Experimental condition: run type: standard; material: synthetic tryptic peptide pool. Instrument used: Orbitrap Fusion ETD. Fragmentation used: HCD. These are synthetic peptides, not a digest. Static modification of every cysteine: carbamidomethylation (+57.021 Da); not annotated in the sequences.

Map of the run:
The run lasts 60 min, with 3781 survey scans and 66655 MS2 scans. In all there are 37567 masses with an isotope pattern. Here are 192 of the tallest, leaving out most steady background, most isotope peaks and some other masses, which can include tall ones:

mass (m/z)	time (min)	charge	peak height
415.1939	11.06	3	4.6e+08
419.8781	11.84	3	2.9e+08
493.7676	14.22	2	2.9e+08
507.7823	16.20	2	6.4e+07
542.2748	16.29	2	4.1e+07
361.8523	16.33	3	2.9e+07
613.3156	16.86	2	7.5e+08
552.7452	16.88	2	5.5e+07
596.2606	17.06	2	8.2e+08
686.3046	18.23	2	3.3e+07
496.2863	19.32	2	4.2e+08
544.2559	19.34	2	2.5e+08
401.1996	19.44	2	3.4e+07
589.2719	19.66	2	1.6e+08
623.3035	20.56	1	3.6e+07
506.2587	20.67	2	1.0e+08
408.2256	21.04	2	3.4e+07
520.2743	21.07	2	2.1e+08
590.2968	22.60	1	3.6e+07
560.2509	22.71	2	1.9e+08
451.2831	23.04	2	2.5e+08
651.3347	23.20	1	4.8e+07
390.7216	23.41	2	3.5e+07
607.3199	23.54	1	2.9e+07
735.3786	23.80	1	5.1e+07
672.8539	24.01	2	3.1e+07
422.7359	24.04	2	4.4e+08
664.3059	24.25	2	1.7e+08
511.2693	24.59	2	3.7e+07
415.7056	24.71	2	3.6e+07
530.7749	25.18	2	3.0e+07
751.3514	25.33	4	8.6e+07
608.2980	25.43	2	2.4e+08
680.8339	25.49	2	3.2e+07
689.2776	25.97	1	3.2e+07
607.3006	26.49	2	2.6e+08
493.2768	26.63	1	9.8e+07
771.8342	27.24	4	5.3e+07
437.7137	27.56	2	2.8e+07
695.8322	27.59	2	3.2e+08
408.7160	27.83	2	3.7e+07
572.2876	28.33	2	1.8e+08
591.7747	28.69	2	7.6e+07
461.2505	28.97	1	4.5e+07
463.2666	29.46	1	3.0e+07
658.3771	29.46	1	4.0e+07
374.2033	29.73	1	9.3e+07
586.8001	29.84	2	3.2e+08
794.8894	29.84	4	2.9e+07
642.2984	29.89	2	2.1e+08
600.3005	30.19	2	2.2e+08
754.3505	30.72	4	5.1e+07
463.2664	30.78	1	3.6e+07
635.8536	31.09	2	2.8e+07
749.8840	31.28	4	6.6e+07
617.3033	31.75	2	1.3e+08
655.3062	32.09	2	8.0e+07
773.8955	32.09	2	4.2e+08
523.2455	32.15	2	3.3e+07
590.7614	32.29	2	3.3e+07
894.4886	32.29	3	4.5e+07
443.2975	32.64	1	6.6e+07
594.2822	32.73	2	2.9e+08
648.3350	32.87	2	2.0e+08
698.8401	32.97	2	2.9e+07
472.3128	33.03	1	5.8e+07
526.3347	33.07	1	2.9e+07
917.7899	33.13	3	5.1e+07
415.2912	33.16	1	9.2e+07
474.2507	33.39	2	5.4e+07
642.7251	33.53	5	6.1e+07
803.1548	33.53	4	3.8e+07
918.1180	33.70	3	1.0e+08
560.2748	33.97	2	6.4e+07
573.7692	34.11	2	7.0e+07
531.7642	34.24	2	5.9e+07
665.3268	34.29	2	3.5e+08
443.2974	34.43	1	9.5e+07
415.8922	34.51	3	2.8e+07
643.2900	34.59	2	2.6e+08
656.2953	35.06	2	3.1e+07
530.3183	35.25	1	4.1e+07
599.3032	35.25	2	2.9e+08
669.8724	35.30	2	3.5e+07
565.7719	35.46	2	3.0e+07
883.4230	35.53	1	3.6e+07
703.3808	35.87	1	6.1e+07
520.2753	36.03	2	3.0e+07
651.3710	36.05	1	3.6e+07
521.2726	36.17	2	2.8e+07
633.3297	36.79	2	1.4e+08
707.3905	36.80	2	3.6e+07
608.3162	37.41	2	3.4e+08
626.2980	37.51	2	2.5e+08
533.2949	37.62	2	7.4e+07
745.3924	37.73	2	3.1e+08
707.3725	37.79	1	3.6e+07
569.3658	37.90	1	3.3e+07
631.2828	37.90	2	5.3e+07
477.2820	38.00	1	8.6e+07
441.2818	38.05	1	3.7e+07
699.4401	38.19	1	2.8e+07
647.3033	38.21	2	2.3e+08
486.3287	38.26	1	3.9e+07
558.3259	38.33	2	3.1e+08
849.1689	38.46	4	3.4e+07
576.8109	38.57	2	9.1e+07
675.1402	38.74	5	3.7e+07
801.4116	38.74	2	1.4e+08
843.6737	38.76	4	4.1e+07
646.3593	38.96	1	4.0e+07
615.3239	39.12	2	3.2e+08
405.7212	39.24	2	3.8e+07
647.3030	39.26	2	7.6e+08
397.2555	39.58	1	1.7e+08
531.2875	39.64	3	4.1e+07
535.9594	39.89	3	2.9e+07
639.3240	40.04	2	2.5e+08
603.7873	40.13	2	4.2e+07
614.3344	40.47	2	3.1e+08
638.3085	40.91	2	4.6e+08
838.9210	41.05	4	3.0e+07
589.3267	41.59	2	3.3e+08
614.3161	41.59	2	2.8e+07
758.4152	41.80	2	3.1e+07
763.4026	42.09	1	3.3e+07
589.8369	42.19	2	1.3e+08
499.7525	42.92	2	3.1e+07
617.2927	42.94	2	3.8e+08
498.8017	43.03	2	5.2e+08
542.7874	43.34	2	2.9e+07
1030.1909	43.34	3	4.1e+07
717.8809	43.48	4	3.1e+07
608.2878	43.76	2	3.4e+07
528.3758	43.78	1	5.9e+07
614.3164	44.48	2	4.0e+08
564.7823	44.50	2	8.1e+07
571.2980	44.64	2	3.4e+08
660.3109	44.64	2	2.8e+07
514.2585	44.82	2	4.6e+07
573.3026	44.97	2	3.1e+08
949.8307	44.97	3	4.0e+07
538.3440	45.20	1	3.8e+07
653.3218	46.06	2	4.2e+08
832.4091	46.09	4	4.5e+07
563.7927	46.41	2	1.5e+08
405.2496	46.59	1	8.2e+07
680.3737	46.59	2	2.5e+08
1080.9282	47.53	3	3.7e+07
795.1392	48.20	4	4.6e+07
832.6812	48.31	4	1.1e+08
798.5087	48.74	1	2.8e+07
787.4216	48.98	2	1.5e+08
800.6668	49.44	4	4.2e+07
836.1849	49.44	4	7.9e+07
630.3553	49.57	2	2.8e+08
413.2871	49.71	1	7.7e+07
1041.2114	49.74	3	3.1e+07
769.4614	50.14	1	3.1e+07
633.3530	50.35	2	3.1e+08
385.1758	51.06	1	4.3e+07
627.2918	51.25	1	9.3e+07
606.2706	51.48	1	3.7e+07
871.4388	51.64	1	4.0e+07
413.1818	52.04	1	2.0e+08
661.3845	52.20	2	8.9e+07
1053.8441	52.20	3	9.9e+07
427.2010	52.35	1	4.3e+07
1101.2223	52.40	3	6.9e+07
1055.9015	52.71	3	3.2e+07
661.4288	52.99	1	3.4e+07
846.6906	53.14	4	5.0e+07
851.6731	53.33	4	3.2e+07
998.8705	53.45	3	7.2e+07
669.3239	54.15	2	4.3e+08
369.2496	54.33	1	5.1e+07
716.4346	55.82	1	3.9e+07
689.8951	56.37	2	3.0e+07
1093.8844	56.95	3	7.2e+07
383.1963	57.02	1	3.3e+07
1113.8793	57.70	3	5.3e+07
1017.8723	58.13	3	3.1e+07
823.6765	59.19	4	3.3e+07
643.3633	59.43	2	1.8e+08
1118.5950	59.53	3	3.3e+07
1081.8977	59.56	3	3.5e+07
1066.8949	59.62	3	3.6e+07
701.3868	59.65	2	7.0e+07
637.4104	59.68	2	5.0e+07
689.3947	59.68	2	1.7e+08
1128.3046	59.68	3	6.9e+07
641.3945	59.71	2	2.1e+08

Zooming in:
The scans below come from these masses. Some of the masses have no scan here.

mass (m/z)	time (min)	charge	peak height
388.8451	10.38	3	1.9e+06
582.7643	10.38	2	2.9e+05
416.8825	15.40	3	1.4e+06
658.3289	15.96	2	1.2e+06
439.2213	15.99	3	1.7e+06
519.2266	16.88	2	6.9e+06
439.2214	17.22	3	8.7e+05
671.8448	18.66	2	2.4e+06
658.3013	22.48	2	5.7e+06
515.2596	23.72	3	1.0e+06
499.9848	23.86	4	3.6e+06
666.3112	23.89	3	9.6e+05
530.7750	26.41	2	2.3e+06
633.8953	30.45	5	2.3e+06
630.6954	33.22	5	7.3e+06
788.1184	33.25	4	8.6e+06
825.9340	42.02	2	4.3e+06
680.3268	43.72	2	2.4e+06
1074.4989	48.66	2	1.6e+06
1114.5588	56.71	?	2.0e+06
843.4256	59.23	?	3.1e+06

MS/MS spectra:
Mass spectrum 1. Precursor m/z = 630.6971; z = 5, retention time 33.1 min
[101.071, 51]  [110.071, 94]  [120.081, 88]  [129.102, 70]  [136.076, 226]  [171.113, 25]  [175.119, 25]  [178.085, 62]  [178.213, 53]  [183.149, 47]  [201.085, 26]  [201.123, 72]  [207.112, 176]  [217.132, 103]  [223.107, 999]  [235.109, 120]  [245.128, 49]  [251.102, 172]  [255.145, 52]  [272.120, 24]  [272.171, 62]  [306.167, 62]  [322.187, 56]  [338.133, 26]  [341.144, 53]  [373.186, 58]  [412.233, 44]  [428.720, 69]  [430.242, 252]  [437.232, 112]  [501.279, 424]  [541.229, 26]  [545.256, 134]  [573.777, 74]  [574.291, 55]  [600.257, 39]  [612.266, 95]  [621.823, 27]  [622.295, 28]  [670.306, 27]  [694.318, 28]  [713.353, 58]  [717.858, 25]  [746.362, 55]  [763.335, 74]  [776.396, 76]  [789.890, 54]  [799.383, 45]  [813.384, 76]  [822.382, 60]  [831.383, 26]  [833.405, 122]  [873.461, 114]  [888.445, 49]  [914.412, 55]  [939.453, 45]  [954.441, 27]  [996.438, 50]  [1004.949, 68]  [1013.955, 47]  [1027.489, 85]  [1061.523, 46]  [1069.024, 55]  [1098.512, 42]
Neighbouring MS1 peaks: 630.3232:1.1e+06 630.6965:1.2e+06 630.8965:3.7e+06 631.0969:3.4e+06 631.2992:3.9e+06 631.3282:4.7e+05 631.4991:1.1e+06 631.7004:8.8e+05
Sequences that fit:
  SYSFMPHYPSSSLSSGHVHSTPFQAGTPR 0.99
Peak annotations: 175.119 -> y1 | 272.171 -> y2 | 430.242 -> y4 | 501.279 -> y5 | 776.396 -> y7 | 873.461 -> y8 | 437.232 -> y8++ | 1061.523 -> y10 | 717.858 -> y13++ | 746.362 -> y14++ | 789.890 -> y15++ | 833.405 -> y16++ | 1069.024 -> y21++ | 251.102 -> b2 | 338.133 -> b3 | 255.145 -> y2-NH3 | 412.233 -> y4-H2O | 207.112 -> y4-NH3++ | 306.167 -> y6-H2O++ | 428.720 -> y8-NH3++ | 223.107 -> a2 | 201.123 -> SL internal | 217.132 -> PF-CO internal | 235.109 -> SF internal | 245.128 -> PF internal | 272.120 -> PSS internal | 373.186 -> PFQ internal | 101.071 -> immonium Q | 110.071 -> immonium H | 120.081 -> immonium F | 136.076 -> immonium Y

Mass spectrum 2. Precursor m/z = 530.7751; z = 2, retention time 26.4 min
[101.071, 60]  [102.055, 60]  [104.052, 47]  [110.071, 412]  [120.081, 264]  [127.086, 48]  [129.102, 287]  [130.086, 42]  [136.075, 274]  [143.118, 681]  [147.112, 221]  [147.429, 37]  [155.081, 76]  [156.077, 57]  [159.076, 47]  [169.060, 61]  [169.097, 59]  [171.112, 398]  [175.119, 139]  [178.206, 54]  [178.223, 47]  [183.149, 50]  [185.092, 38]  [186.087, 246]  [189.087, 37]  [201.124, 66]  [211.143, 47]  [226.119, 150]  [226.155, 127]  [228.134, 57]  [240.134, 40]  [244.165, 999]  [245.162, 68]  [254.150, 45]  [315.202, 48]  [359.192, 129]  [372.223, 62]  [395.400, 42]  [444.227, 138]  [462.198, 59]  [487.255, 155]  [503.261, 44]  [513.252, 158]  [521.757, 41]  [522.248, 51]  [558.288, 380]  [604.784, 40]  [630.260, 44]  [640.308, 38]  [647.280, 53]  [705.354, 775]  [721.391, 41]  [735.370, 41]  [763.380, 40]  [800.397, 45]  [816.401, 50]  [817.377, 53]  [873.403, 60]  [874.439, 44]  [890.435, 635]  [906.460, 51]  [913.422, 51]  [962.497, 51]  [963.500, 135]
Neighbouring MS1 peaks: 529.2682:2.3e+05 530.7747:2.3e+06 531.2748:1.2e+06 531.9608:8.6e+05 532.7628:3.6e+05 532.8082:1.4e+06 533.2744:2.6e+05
Sequences that fit:
  GLGQFAQDPK 0.99
Peak annotations: 147.112 -> y1 | 244.165 -> y2 | 359.192 -> y3 | 487.255 -> y4 | 558.288 -> y5 | 705.354 -> y6 | 890.435 -> y8 | 171.112 -> b2 | 228.134 -> b3 | 503.261 -> b5 | 817.377 -> b8 | 129.102 -> y1-H2O | 130.086 -> y1-NH3 | 226.155 -> y2-H2O | 873.403 -> y8-NH3 | 143.118 -> a2 | 186.087 -> GQ internal | 462.198 -> FAQD internal | 101.071 -> immonium Q | 120.081 -> immonium F

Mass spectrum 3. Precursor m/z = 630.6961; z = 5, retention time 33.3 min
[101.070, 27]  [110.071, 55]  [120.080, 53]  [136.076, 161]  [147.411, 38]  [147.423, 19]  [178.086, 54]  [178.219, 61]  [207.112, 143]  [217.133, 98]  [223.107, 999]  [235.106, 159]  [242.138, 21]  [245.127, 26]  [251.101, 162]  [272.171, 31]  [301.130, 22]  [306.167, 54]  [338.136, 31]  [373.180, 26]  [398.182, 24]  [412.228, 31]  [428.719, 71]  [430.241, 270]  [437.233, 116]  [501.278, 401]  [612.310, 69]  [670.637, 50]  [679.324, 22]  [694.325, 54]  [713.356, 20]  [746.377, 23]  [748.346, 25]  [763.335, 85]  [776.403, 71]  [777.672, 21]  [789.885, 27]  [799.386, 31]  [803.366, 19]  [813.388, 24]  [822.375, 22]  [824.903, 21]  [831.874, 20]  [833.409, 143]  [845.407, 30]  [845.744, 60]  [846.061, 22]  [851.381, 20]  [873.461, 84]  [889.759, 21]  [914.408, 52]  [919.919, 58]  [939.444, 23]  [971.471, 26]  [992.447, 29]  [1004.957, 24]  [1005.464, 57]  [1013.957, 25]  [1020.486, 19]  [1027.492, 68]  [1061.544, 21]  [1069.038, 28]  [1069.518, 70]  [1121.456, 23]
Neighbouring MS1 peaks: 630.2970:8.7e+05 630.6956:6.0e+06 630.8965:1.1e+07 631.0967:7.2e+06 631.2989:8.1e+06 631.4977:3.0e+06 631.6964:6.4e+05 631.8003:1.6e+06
Same precursor as scan 1 and at about the same time. The peaks in common include that scan's y7, y8, y8++, y10, y14++, y15++, y16++ and y21++.
Sequences that fit:
  SYSFMPHYPSSSLSSGHVHSTPFQAGTPR 0.99
Peak annotations: 272.171 -> y2 | 430.241 -> y4 | 501.278 -> y5 | 776.403 -> y7 | 873.461 -> y8 | 437.233 -> y8++ | 1061.544 -> y10 | 746.377 -> y14++ | 789.885 -> y15++ | 833.409 -> y16++ | 1020.486 -> y20++ | 1069.038 -> y21++ | 845.407 -> y24+++ | 251.101 -> b2 | 338.136 -> b3 | 992.447 -> b28+++ | 412.228 -> y4-H2O | 207.112 -> y4-NH3++ | 242.138 -> y5-H2O++ | 612.310 -> y6-NH3 | 306.167 -> y6-H2O++ | 428.719 -> y8-NH3++ | 824.903 -> y16-NH3++ | 223.107 -> a2 | 217.133 -> PF-CO internal | 235.106 -> SF internal | 245.127 -> PF internal | 301.130 -> HY internal | 398.182 -> PHY internal | 101.070 -> immonium Q | 110.071 -> immonium H | 120.080 -> immonium F | 136.076 -> immonium Y | 845.744 -> y24+++ isotope

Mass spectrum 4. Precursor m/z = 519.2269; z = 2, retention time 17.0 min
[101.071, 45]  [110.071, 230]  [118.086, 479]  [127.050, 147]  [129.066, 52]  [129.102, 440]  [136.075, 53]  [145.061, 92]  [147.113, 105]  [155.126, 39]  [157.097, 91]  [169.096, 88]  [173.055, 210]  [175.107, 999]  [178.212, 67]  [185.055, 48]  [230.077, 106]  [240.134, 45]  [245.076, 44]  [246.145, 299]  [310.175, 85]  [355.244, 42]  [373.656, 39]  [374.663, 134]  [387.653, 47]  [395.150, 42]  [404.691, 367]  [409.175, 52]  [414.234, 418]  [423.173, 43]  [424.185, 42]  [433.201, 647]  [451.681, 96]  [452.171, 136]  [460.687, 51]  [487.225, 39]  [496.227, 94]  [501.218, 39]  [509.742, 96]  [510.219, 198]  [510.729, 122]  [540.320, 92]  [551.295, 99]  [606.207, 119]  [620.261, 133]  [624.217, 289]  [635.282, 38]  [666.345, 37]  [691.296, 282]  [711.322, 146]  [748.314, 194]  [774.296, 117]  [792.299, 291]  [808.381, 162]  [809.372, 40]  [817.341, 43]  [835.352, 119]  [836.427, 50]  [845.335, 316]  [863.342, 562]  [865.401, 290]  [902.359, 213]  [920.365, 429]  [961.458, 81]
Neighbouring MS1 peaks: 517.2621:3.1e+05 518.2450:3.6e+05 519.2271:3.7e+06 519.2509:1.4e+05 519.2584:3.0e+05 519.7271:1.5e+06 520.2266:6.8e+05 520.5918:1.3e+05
Sequences that fit:
  GDGPCHPAAGV 0.99
Peak annotations: 118.086 -> y1 | 175.107 -> y2 | 246.145 -> y3 | 414.234 -> y5 | 551.295 -> y6 | 711.322 -> y7 | 808.381 -> y8 | 404.691 -> y8++ | 865.401 -> y9 | 433.201 -> y9++ | 173.055 -> b2 | 230.077 -> b3 | 624.217 -> b6 | 863.342 -> b9 | 920.365 -> b10 | 460.687 -> b10++ | 157.097 -> y2-H2O | 606.207 -> b6-H2O | 774.296 -> b8-H2O | 387.653 -> b8-H2O++ | 845.335 -> b9-H2O | 423.173 -> b9-H2O++ | 902.359 -> b10-H2O | 451.681 -> b10-H2O++ | 145.061 -> a2 | 835.352 -> a9 | 510.219 -> precursor-H2O++ | 101.071 -> AG-CO internal | 129.066 -> AG internal | 169.096 -> PA internal | 240.134 -> PAA internal | 395.150 -> PCH internal | 452.171 -> GPCH internal | 110.071 -> immonium H | 510.729 -> precursor-H2O++ isotope | 809.372 -> y8 isotope

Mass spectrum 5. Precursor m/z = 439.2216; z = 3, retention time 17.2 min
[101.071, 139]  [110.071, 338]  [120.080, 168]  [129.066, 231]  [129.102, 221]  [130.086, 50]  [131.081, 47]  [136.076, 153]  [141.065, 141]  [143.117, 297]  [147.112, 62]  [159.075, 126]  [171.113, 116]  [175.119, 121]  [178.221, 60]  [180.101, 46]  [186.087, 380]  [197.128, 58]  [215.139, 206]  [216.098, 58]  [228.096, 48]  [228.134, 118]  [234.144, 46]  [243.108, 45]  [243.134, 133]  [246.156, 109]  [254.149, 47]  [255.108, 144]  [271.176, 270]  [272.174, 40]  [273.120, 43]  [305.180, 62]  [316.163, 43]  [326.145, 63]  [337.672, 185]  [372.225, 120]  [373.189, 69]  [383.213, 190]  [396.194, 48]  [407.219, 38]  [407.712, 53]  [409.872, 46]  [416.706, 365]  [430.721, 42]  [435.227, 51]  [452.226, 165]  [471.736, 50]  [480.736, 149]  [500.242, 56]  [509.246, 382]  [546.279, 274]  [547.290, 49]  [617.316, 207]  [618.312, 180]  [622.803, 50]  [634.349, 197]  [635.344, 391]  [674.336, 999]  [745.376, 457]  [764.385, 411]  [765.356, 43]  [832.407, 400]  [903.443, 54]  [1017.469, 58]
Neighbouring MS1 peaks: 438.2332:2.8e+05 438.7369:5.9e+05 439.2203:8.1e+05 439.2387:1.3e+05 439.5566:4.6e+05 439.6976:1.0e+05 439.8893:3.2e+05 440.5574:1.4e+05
Sequences that fit:
  GQLGGASAGAYHAR 0.99
Peak annotations: 175.119 -> y1 | 246.156 -> y2 | 383.213 -> y3 | 546.279 -> y4 | 617.316 -> y5 | 674.336 -> y6 | 337.672 -> y6++ | 745.376 -> y7 | 373.189 -> y7++ | 832.407 -> y8 | 416.706 -> y8++ | 903.443 -> y9 | 452.226 -> y9++ | 480.736 -> y10++ | 509.246 -> y11++ | 186.087 -> b2 | 471.736 -> y10-H2O++ | 500.242 -> y11-H2O++ | 271.176 -> a3 | 129.066 -> GA internal | 131.081 -> AS-CO internal | 141.065 -> AS-H2O internal | 143.117 -> LG-CO internal | 159.075 -> AS internal | 171.113 -> LG internal | 216.098 -> GAS internal | 228.134 -> LGG internal | 273.120 -> GGAS internal | 101.071 -> immonium Q | 110.071 -> immonium H | 136.076 -> immonium Y | 547.290 -> y4 isotope

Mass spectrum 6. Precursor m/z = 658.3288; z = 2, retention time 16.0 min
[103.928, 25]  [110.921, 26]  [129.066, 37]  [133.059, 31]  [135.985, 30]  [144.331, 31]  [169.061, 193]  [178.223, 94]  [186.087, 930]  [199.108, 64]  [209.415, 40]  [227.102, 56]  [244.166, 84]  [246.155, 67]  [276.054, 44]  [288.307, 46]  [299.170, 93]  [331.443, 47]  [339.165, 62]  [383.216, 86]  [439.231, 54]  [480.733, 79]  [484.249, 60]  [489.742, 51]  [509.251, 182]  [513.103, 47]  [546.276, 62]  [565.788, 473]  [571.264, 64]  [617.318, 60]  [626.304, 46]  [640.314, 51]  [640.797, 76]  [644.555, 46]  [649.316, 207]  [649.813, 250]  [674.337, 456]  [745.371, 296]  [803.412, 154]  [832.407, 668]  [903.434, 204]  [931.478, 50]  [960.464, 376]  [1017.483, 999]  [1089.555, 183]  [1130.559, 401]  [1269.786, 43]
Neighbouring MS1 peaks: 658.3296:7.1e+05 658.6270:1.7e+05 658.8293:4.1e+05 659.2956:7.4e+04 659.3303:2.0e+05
The same neutral mass as scan 5, at another charge. The peaks in common include scan 5's y4, y5, y6, y7, y8, y9, y10++ and y11++.
Sequences that fit:
  GQLGGASAGAYHAR 0.99
Peak annotations: 246.155 -> y2 | 383.216 -> y3 | 546.276 -> y4 | 617.318 -> y5 | 674.337 -> y6 | 745.371 -> y7 | 832.407 -> y8 | 903.434 -> y9 | 960.464 -> y10 | 480.733 -> y10++ | 1017.483 -> y11 | 509.251 -> y11++ | 1130.559 -> y12 | 565.788 -> y12++ | 186.087 -> b2 | 299.170 -> b3 | 484.249 -> b6 | 169.061 -> b2-NH3 | 339.165 -> b4-NH3 | 649.316 -> precursor-H2O++ | 649.813 -> precursor-NH3++ | 129.066 -> GA internal

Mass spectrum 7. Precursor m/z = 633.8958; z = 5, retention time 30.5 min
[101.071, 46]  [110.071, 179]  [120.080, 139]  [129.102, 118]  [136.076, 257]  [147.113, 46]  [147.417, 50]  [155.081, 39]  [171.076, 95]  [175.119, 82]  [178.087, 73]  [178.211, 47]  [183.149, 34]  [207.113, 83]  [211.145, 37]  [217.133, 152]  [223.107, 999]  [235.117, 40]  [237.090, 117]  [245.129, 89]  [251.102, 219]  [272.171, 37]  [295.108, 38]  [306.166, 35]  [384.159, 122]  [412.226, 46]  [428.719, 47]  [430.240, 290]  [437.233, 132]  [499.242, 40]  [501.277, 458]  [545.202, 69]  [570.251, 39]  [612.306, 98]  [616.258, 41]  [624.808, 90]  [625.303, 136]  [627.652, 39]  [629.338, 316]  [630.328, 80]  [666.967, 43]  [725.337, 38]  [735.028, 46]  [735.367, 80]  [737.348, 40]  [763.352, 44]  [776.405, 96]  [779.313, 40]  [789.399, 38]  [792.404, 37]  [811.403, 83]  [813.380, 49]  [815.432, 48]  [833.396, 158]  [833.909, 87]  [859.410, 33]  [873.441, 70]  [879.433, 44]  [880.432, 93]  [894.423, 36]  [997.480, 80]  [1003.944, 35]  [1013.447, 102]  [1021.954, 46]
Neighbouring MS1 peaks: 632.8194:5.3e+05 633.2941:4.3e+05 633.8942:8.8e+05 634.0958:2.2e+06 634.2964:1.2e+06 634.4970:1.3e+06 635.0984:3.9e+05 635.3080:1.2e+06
Relative to scan 1, the neutral mass is about 15.99 Da heavier. Shared peaks include that scan's b2, y1, y2, y4, y5, y7 and y8++.
Sequences that fit:
  SYSFM(ox)PHYPSSSLSSGHVHSTPFQAGTPR 0.90
Peak annotations: 175.119 -> y1 | 272.171 -> y2 | 430.240 -> y4 | 501.277 -> y5 | 629.338 -> y6 | 776.405 -> y7 | 437.233 -> y8++ | 894.423 -> y25+++ | 251.102 -> b2 | 412.226 -> y4-H2O | 207.113 -> y4-NH3++ | 612.306 -> y6-NH3 | 306.166 -> y6-H2O++ | 428.719 -> y8-NH3++ | 223.107 -> a2 | 217.133 -> PF-CO internal | 235.117 -> PH internal | 245.129 -> PF internal | 295.108 -> FM(ox) internal | 545.202 -> YSFM(ox) internal | 101.071 -> immonium Q | 110.071 -> immonium H | 120.080 -> immonium F | 136.076 -> immonium Y

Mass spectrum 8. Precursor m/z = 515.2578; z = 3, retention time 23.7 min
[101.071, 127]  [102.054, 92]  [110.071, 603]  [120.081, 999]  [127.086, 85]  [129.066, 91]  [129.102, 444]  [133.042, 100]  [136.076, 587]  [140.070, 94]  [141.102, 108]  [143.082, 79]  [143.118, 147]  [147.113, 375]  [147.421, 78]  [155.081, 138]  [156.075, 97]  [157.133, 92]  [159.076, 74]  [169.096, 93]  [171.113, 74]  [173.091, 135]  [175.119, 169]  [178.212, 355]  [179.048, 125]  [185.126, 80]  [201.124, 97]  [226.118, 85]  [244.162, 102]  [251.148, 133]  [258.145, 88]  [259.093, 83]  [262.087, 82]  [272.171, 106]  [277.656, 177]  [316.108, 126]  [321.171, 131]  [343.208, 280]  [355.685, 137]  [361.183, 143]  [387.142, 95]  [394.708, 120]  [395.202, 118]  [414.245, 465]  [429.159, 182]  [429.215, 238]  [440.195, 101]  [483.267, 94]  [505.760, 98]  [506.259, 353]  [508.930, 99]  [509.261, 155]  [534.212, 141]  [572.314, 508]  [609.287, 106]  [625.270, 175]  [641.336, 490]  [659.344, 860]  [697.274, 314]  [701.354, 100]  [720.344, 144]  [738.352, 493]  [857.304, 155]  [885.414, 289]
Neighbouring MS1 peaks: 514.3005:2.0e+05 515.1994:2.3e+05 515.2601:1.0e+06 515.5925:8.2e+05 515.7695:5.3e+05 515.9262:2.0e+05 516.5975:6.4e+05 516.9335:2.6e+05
Sequences that fit:
  GAQSHGSIFSGTAAPR 0.99
Peak annotations: 175.119 -> y1 | 272.171 -> y2 | 343.208 -> y3 | 414.245 -> y4 | 572.314 -> y6 | 659.344 -> y7 | 129.066 -> b2 | 625.270 -> b7 | 738.352 -> b8 | 885.414 -> b9 | 277.656 -> y6-H2O++ | 641.336 -> y7-H2O | 321.171 -> y7-H2O++ | 394.708 -> y8-H2O++ | 395.202 -> y8-NH3++ | 720.344 -> b8-H2O | 101.071 -> a2 | 141.102 -> AP-CO internal | 143.082 -> AA internal | 155.081 -> TA-H2O internal | 159.076 -> GT internal | 169.096 -> AP internal | 173.091 -> TA internal | 201.124 -> SI internal | 258.145 -> GSI internal | 110.071 -> immonium H | 120.081 -> immonium F

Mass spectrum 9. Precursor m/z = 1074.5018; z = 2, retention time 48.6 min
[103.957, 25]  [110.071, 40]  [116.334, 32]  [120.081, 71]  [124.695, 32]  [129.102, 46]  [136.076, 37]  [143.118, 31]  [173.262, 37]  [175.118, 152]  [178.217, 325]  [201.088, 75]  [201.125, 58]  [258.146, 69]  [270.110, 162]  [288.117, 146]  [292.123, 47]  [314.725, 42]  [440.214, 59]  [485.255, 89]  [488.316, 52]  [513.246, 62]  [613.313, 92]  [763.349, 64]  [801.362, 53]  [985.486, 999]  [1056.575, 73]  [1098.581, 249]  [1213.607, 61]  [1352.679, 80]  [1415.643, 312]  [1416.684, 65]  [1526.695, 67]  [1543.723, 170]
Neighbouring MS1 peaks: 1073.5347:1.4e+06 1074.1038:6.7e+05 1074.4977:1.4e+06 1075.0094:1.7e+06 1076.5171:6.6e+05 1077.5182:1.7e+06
Sequences that fit:
  AESLGFQSDDLPQFQYFR 0.99
Peak annotations: 175.118 -> y1 | 485.255 -> y3 | 613.313 -> y4 | 985.486 -> y7 | 1098.581 -> y8 | 1213.607 -> y9 | 1415.643 -> y11 | 1543.723 -> y12 | 201.088 -> b2 | 288.117 -> b3 | 1526.695 -> y12-NH3 | 763.349 -> y12-H2O++ | 270.110 -> b3-H2O | 440.214 -> b5-H2O | 201.125 -> SL internal | 258.146 -> SLG internal | 120.081 -> immonium F | 136.076 -> immonium Y

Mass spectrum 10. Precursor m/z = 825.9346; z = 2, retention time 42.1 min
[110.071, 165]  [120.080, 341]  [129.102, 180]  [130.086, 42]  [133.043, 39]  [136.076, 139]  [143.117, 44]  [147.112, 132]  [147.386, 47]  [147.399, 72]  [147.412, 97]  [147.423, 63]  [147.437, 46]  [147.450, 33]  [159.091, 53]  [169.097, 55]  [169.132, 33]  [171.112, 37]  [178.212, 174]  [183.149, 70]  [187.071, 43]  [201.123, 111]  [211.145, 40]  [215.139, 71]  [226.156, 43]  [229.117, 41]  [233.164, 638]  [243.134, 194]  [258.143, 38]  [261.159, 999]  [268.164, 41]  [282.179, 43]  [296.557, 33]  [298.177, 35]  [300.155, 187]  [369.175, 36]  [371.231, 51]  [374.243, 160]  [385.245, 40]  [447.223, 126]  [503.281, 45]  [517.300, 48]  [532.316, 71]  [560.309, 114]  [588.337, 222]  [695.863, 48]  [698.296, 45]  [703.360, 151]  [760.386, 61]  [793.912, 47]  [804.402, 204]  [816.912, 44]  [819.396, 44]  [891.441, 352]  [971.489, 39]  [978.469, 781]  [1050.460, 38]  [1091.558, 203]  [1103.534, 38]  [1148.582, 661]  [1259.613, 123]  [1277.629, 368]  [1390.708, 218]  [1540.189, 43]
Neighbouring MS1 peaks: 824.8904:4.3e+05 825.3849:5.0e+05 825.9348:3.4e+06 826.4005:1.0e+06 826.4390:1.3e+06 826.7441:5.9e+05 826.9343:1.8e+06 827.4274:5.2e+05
Sequences that fit:
  LFIEGLSSTDAEQLK 0.99
Peak annotations: 147.112 -> y1 | 517.300 -> y4 | 588.337 -> y5 | 703.360 -> y6 | 804.402 -> y7 | 891.441 -> y8 | 978.469 -> y9 | 1091.558 -> y10 | 1148.582 -> y11 | 1277.629 -> y12 | 1390.708 -> y13 | 695.863 -> y13++ | 261.159 -> b2 | 374.243 -> b3 | 503.281 -> b4 | 560.309 -> b5 | 129.102 -> y1-H2O | 130.086 -> y1-NH3 | 371.231 -> y3-NH3 | 1259.613 -> y12-H2O | 760.386 -> y14-H2O++ | 233.164 -> a2 | 532.316 -> a5 | 143.117 -> GL-CO internal | 171.112 -> GL internal | 187.071 -> EG internal | 201.123 -> LS internal | 215.139 -> IE-CO internal | 243.134 -> IE internal | 258.143 -> GLS internal | 300.155 -> IEG internal | 447.223 -> FIEG internal | 120.080 -> immonium F

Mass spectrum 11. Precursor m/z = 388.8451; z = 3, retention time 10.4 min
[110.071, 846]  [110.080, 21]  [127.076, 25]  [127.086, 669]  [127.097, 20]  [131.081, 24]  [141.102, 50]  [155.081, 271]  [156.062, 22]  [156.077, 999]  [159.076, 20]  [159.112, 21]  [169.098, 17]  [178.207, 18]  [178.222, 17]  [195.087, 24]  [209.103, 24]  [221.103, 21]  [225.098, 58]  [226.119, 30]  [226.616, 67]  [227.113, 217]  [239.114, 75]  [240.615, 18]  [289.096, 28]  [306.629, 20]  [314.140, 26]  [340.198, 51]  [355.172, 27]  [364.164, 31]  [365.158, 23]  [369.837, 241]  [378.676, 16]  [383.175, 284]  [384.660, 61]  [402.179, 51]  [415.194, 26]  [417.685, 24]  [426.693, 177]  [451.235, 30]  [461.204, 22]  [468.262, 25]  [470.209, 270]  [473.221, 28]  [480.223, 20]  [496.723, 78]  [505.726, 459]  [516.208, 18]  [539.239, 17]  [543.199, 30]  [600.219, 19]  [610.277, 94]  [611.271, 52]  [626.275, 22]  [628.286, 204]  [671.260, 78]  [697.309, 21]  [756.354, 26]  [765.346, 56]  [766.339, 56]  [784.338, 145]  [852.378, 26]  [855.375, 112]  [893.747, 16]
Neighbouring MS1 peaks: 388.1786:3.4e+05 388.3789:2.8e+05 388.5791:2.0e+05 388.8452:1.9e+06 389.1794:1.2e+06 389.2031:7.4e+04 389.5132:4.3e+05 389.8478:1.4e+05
Sequences that fit:
  GPASSHCQLAH 0.99
Peak annotations: 156.077 -> y1 | 227.113 -> y2 | 340.198 -> y3 | 628.286 -> y5 | 765.346 -> y6 | 383.175 -> y6++ | 852.378 -> y7 | 426.693 -> y7++ | 470.209 -> y8++ | 505.726 -> y9++ | 369.837 -> y10+++ | 155.081 -> b2 | 226.119 -> b3 | 209.103 -> y2-H2O | 417.685 -> y7-H2O++ | 127.086 -> a2 | 131.081 -> AS-CO internal | 141.102 -> PA-CO internal | 159.076 -> AS internal | 169.098 -> PA internal | 225.098 -> SH internal | 289.096 -> CQ internal | 402.179 -> CQL internal | 473.221 -> CQLA internal | 480.223 -> PASSH internal | 539.239 -> HCQL internal | 110.071 -> immonium H | 766.339 -> y6 isotope

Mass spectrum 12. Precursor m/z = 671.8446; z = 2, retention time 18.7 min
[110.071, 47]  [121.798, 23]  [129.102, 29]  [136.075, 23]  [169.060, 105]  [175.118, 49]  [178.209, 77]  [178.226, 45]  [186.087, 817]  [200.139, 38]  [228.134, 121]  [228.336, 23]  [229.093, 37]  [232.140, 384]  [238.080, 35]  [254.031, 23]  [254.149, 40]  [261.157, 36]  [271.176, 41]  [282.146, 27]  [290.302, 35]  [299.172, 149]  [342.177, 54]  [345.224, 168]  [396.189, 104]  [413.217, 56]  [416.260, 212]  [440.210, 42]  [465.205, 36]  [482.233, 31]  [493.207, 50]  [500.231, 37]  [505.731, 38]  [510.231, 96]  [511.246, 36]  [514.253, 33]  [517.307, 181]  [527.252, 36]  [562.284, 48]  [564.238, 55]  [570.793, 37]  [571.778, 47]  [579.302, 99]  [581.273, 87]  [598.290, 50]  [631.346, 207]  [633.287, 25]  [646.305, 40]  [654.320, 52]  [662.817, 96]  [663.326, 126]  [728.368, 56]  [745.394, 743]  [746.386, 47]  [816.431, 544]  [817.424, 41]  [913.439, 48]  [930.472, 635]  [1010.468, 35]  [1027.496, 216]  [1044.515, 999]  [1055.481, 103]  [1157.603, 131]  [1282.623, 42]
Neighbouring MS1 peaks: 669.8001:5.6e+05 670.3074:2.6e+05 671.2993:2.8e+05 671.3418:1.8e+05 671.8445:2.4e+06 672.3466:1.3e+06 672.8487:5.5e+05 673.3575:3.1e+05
Sequences that fit:
  ANINNANNTALGR 0.99
Peak annotations: 175.118 -> y1 | 232.140 -> y2 | 345.224 -> y3 | 416.260 -> y4 | 517.307 -> y5 | 631.346 -> y6 | 745.394 -> y7 | 816.431 -> y8 | 930.472 -> y9 | 1044.515 -> y10 | 1157.603 -> y11 | 579.302 -> y11++ | 186.087 -> b2 | 299.172 -> b3 | 413.217 -> b4 | 527.252 -> b5 | 598.290 -> b6 | 728.368 -> y7-NH3 | 913.439 -> y9-NH3 | 1027.496 -> y10-NH3 | 514.253 -> y10-NH3++ | 570.793 -> y11-NH3++ | 169.060 -> b2-NH3 | 282.146 -> b3-NH3 | 396.189 -> b4-NH3 | 510.231 -> b5-NH3 | 581.273 -> b6-NH3 | 271.176 -> a3 | 663.326 -> precursor-NH3++ | 200.139 -> NI-CO internal | 228.134 -> NI internal | 229.093 -> NN internal | 342.177 -> NIN internal | 746.386 -> y7 isotope | 817.424 -> y8 isotope

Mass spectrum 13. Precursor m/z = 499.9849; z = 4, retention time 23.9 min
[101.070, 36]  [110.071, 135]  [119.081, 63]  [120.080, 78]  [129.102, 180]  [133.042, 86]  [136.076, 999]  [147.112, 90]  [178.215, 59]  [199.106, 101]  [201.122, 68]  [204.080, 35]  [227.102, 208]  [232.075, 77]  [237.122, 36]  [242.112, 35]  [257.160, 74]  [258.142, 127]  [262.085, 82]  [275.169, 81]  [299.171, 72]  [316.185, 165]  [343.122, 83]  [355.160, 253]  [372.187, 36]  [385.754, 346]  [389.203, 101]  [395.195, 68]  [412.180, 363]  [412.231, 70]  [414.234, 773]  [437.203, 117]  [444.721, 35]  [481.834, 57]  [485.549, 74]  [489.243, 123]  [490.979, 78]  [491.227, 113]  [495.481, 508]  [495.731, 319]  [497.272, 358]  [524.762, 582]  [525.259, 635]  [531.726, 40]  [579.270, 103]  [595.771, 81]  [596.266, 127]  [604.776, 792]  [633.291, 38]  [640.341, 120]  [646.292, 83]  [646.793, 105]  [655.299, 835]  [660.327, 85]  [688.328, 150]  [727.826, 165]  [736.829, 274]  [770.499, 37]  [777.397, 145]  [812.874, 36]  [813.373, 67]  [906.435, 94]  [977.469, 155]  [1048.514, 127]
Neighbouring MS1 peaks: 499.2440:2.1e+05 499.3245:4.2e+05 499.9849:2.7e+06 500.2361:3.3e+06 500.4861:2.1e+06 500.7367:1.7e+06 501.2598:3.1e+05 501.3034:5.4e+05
Sequences that fit:
  PEQGLYTCAAEHDLHQK 0.99
Peak annotations: 147.112 -> y1 | 275.169 -> y2 | 412.231 -> y3 | 640.341 -> y5 | 777.397 -> y6 | 389.203 -> y6++ | 906.435 -> y7 | 977.469 -> y8 | 489.243 -> y8++ | 1048.514 -> y9 | 524.762 -> y9++ | 604.776 -> y10++ | 655.299 -> y11++ | 437.203 -> y11+++ | 227.102 -> b2 | 355.160 -> b3 | 412.180 -> b4 | 525.259 -> b5 | 688.328 -> b6 | 129.102 -> y1-H2O | 257.160 -> y2-H2O | 258.142 -> y2-NH3 | 444.721 -> y7-H2O++ | 595.771 -> y10-H2O++ | 596.266 -> y10-NH3++ | 646.292 -> y11-H2O++ | 646.793 -> y11-NH3++ | 812.874 -> y14-H2O++ | 813.373 -> y14-NH3++ | 199.106 -> a2 | 497.272 -> a5 | 660.327 -> a6 | 495.481 -> precursor-H2O++++ | 495.731 -> precursor-NH3++++ | 204.080 -> CA-CO internal | 232.075 -> CA internal | 262.085 -> TC internal | 299.171 -> QGL internal | 101.070 -> immonium Q | 110.071 -> immonium H | 133.042 -> immonium C(cam) | 136.076 -> immonium Y

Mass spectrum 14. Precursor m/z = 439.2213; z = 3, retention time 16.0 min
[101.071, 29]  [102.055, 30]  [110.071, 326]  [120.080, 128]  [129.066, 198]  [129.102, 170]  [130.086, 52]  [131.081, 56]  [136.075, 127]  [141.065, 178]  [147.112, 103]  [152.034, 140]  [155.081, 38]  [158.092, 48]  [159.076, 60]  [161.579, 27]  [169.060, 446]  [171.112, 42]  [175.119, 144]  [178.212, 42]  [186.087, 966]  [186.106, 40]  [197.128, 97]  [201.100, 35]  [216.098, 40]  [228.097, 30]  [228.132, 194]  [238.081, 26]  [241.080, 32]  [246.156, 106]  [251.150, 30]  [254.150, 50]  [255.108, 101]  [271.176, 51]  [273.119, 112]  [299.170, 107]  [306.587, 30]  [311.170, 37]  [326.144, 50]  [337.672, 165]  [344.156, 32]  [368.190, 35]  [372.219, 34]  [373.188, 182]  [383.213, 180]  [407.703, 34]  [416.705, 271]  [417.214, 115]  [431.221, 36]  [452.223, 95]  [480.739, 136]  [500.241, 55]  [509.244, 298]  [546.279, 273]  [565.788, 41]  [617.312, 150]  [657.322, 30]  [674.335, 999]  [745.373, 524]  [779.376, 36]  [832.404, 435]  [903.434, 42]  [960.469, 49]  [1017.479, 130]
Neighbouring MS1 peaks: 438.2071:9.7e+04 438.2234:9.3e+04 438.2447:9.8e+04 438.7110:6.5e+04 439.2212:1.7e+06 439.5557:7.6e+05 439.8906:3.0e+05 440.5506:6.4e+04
Same precursor as scan 5. The peaks in common include that scan's y7, y7++, y8, y8++, y9, y9++, y10++ and y11++.
Sequences that fit:
  GQLGGASAGAYHAR 0.99
Peak annotations: 175.119 -> y1 | 246.156 -> y2 | 383.213 -> y3 | 546.279 -> y4 | 617.312 -> y5 | 674.335 -> y6 | 337.672 -> y6++ | 745.373 -> y7 | 373.188 -> y7++ | 832.404 -> y8 | 416.705 -> y8++ | 903.434 -> y9 | 452.223 -> y9++ | 960.469 -> y10 | 480.739 -> y10++ | 1017.479 -> y11 | 509.244 -> y11++ | 565.788 -> y12++ | 186.087 -> b2 | 299.170 -> b3 | 407.703 -> y8-H2O++ | 500.241 -> y11-H2O++ | 169.060 -> b2-NH3 | 158.092 -> a2 | 271.176 -> a3 | 129.066 -> GA internal | 131.081 -> AS-CO internal | 141.065 -> AS-H2O internal | 159.076 -> AS internal | 171.112 -> LG internal | 216.098 -> GAS internal | 228.132 -> LGG internal | 273.119 -> GGAS internal | 101.071 -> immonium Q | 110.071 -> immonium H | 136.075 -> immonium Y | 417.214 -> y8++ isotope

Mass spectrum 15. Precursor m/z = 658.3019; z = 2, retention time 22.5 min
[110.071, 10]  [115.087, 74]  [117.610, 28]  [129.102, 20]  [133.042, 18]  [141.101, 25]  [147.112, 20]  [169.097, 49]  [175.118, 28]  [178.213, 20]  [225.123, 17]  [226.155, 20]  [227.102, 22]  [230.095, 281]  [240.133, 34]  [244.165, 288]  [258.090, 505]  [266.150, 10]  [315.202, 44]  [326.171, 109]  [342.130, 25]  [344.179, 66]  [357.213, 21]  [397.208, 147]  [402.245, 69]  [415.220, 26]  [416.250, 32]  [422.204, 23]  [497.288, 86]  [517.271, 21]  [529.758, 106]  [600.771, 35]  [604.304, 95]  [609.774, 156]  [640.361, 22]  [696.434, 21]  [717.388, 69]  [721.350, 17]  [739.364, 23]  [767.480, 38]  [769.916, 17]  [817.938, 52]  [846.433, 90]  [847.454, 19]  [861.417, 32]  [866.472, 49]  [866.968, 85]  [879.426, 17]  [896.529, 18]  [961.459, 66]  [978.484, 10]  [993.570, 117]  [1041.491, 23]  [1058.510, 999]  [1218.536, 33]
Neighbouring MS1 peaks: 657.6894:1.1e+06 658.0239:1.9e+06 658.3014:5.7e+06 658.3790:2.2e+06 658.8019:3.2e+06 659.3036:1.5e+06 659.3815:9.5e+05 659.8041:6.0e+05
Sequences that fit:
  PCPDEISDVQR 0.99
Peak annotations: 175.118 -> y1 | 402.245 -> y3 | 517.271 -> y4 | 604.304 -> y5 | 717.388 -> y6 | 846.433 -> y7 | 961.459 -> y8 | 1058.510 -> y9 | 529.758 -> y9++ | 1218.536 -> y10 | 609.774 -> y10++ | 258.090 -> b2 | 1041.491 -> y9-NH3 | 600.771 -> y10-H2O++ | 230.095 -> a2 | 342.130 -> PDE internal | 415.220 -> ISDV internal | 133.042 -> immonium C(cam)

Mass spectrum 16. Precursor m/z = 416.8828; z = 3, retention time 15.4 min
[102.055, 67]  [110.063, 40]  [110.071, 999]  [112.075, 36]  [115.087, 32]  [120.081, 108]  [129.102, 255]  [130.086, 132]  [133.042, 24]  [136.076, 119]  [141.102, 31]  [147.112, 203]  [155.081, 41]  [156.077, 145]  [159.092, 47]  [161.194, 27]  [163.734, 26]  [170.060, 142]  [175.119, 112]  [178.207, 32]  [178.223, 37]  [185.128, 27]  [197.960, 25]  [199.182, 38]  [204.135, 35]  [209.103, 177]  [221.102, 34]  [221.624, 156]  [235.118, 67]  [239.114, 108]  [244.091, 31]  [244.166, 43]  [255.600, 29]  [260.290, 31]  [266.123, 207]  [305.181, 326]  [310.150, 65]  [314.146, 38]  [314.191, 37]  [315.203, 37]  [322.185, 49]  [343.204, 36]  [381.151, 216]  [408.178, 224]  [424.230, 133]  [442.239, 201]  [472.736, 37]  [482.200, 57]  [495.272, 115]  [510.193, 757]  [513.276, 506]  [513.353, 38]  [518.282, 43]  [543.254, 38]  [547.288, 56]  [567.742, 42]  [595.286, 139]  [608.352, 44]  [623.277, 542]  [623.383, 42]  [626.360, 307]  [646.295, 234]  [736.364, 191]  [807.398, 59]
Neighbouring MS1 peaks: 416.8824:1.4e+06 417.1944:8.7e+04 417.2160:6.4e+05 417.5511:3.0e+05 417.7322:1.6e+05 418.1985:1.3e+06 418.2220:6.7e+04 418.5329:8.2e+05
Sequences that fit:
  HQDELLAHTGK 0.99
Peak annotations: 147.112 -> y1 | 204.135 -> y2 | 305.181 -> y3 | 442.239 -> y4 | 221.624 -> y4++ | 513.276 -> y5 | 626.360 -> y6 | 266.123 -> b2 | 381.151 -> b3 | 510.193 -> b4 | 255.600 -> b4++ | 623.277 -> b5 | 736.364 -> b6 | 807.398 -> b7 | 472.736 -> b8++ | 129.102 -> y1-H2O | 130.086 -> y1-NH3 | 424.230 -> y4-H2O | 608.352 -> y6-H2O | 547.288 -> y10-H2O++ | 543.254 -> b10-NH3++ | 482.200 -> a4 | 595.286 -> a5 | 185.128 -> LA internal | 209.103 -> AH internal | 221.102 -> HT-H2O internal | 239.114 -> HT internal | 244.091 -> QD internal | 310.150 -> AHT internal | 322.185 -> LAH internal | 102.055 -> immonium E | 110.071 -> immonium H

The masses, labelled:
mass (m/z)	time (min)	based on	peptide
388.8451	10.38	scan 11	GPASSHCQLAH
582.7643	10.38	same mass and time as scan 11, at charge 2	GPASSHCQLAH
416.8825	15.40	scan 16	HQDELLAHTGK
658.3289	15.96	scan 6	GQLGGASAGAYHAR
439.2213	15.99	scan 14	GQLGGASAGAYHAR
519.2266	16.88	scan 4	GDGPCHPAAGV
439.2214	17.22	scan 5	GQLGGASAGAYHAR
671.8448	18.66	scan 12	ANINNANNTALGR
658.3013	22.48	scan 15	PCPDEISDVQR
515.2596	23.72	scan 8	GAQSHGSIFSGTAAPR
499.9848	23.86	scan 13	PEQGLYTCAAEHDLHQK
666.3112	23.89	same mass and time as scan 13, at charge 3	PEQGLYTCAAEHDLHQK
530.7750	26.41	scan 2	GLGQFAQDPK
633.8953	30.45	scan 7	SYSFM(ox)PHYPSSSLSSGHVHSTPFQAGTPR
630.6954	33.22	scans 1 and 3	SYSFMPHYPSSSLSSGHVHSTPFQAGTPR
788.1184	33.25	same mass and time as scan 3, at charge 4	SYSFMPHYPSSSLSSGHVHSTPFQAGTPR
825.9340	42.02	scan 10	LFIEGLSSTDAEQLK
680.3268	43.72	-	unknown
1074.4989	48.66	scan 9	AESLGFQSDDLPQFQYFR
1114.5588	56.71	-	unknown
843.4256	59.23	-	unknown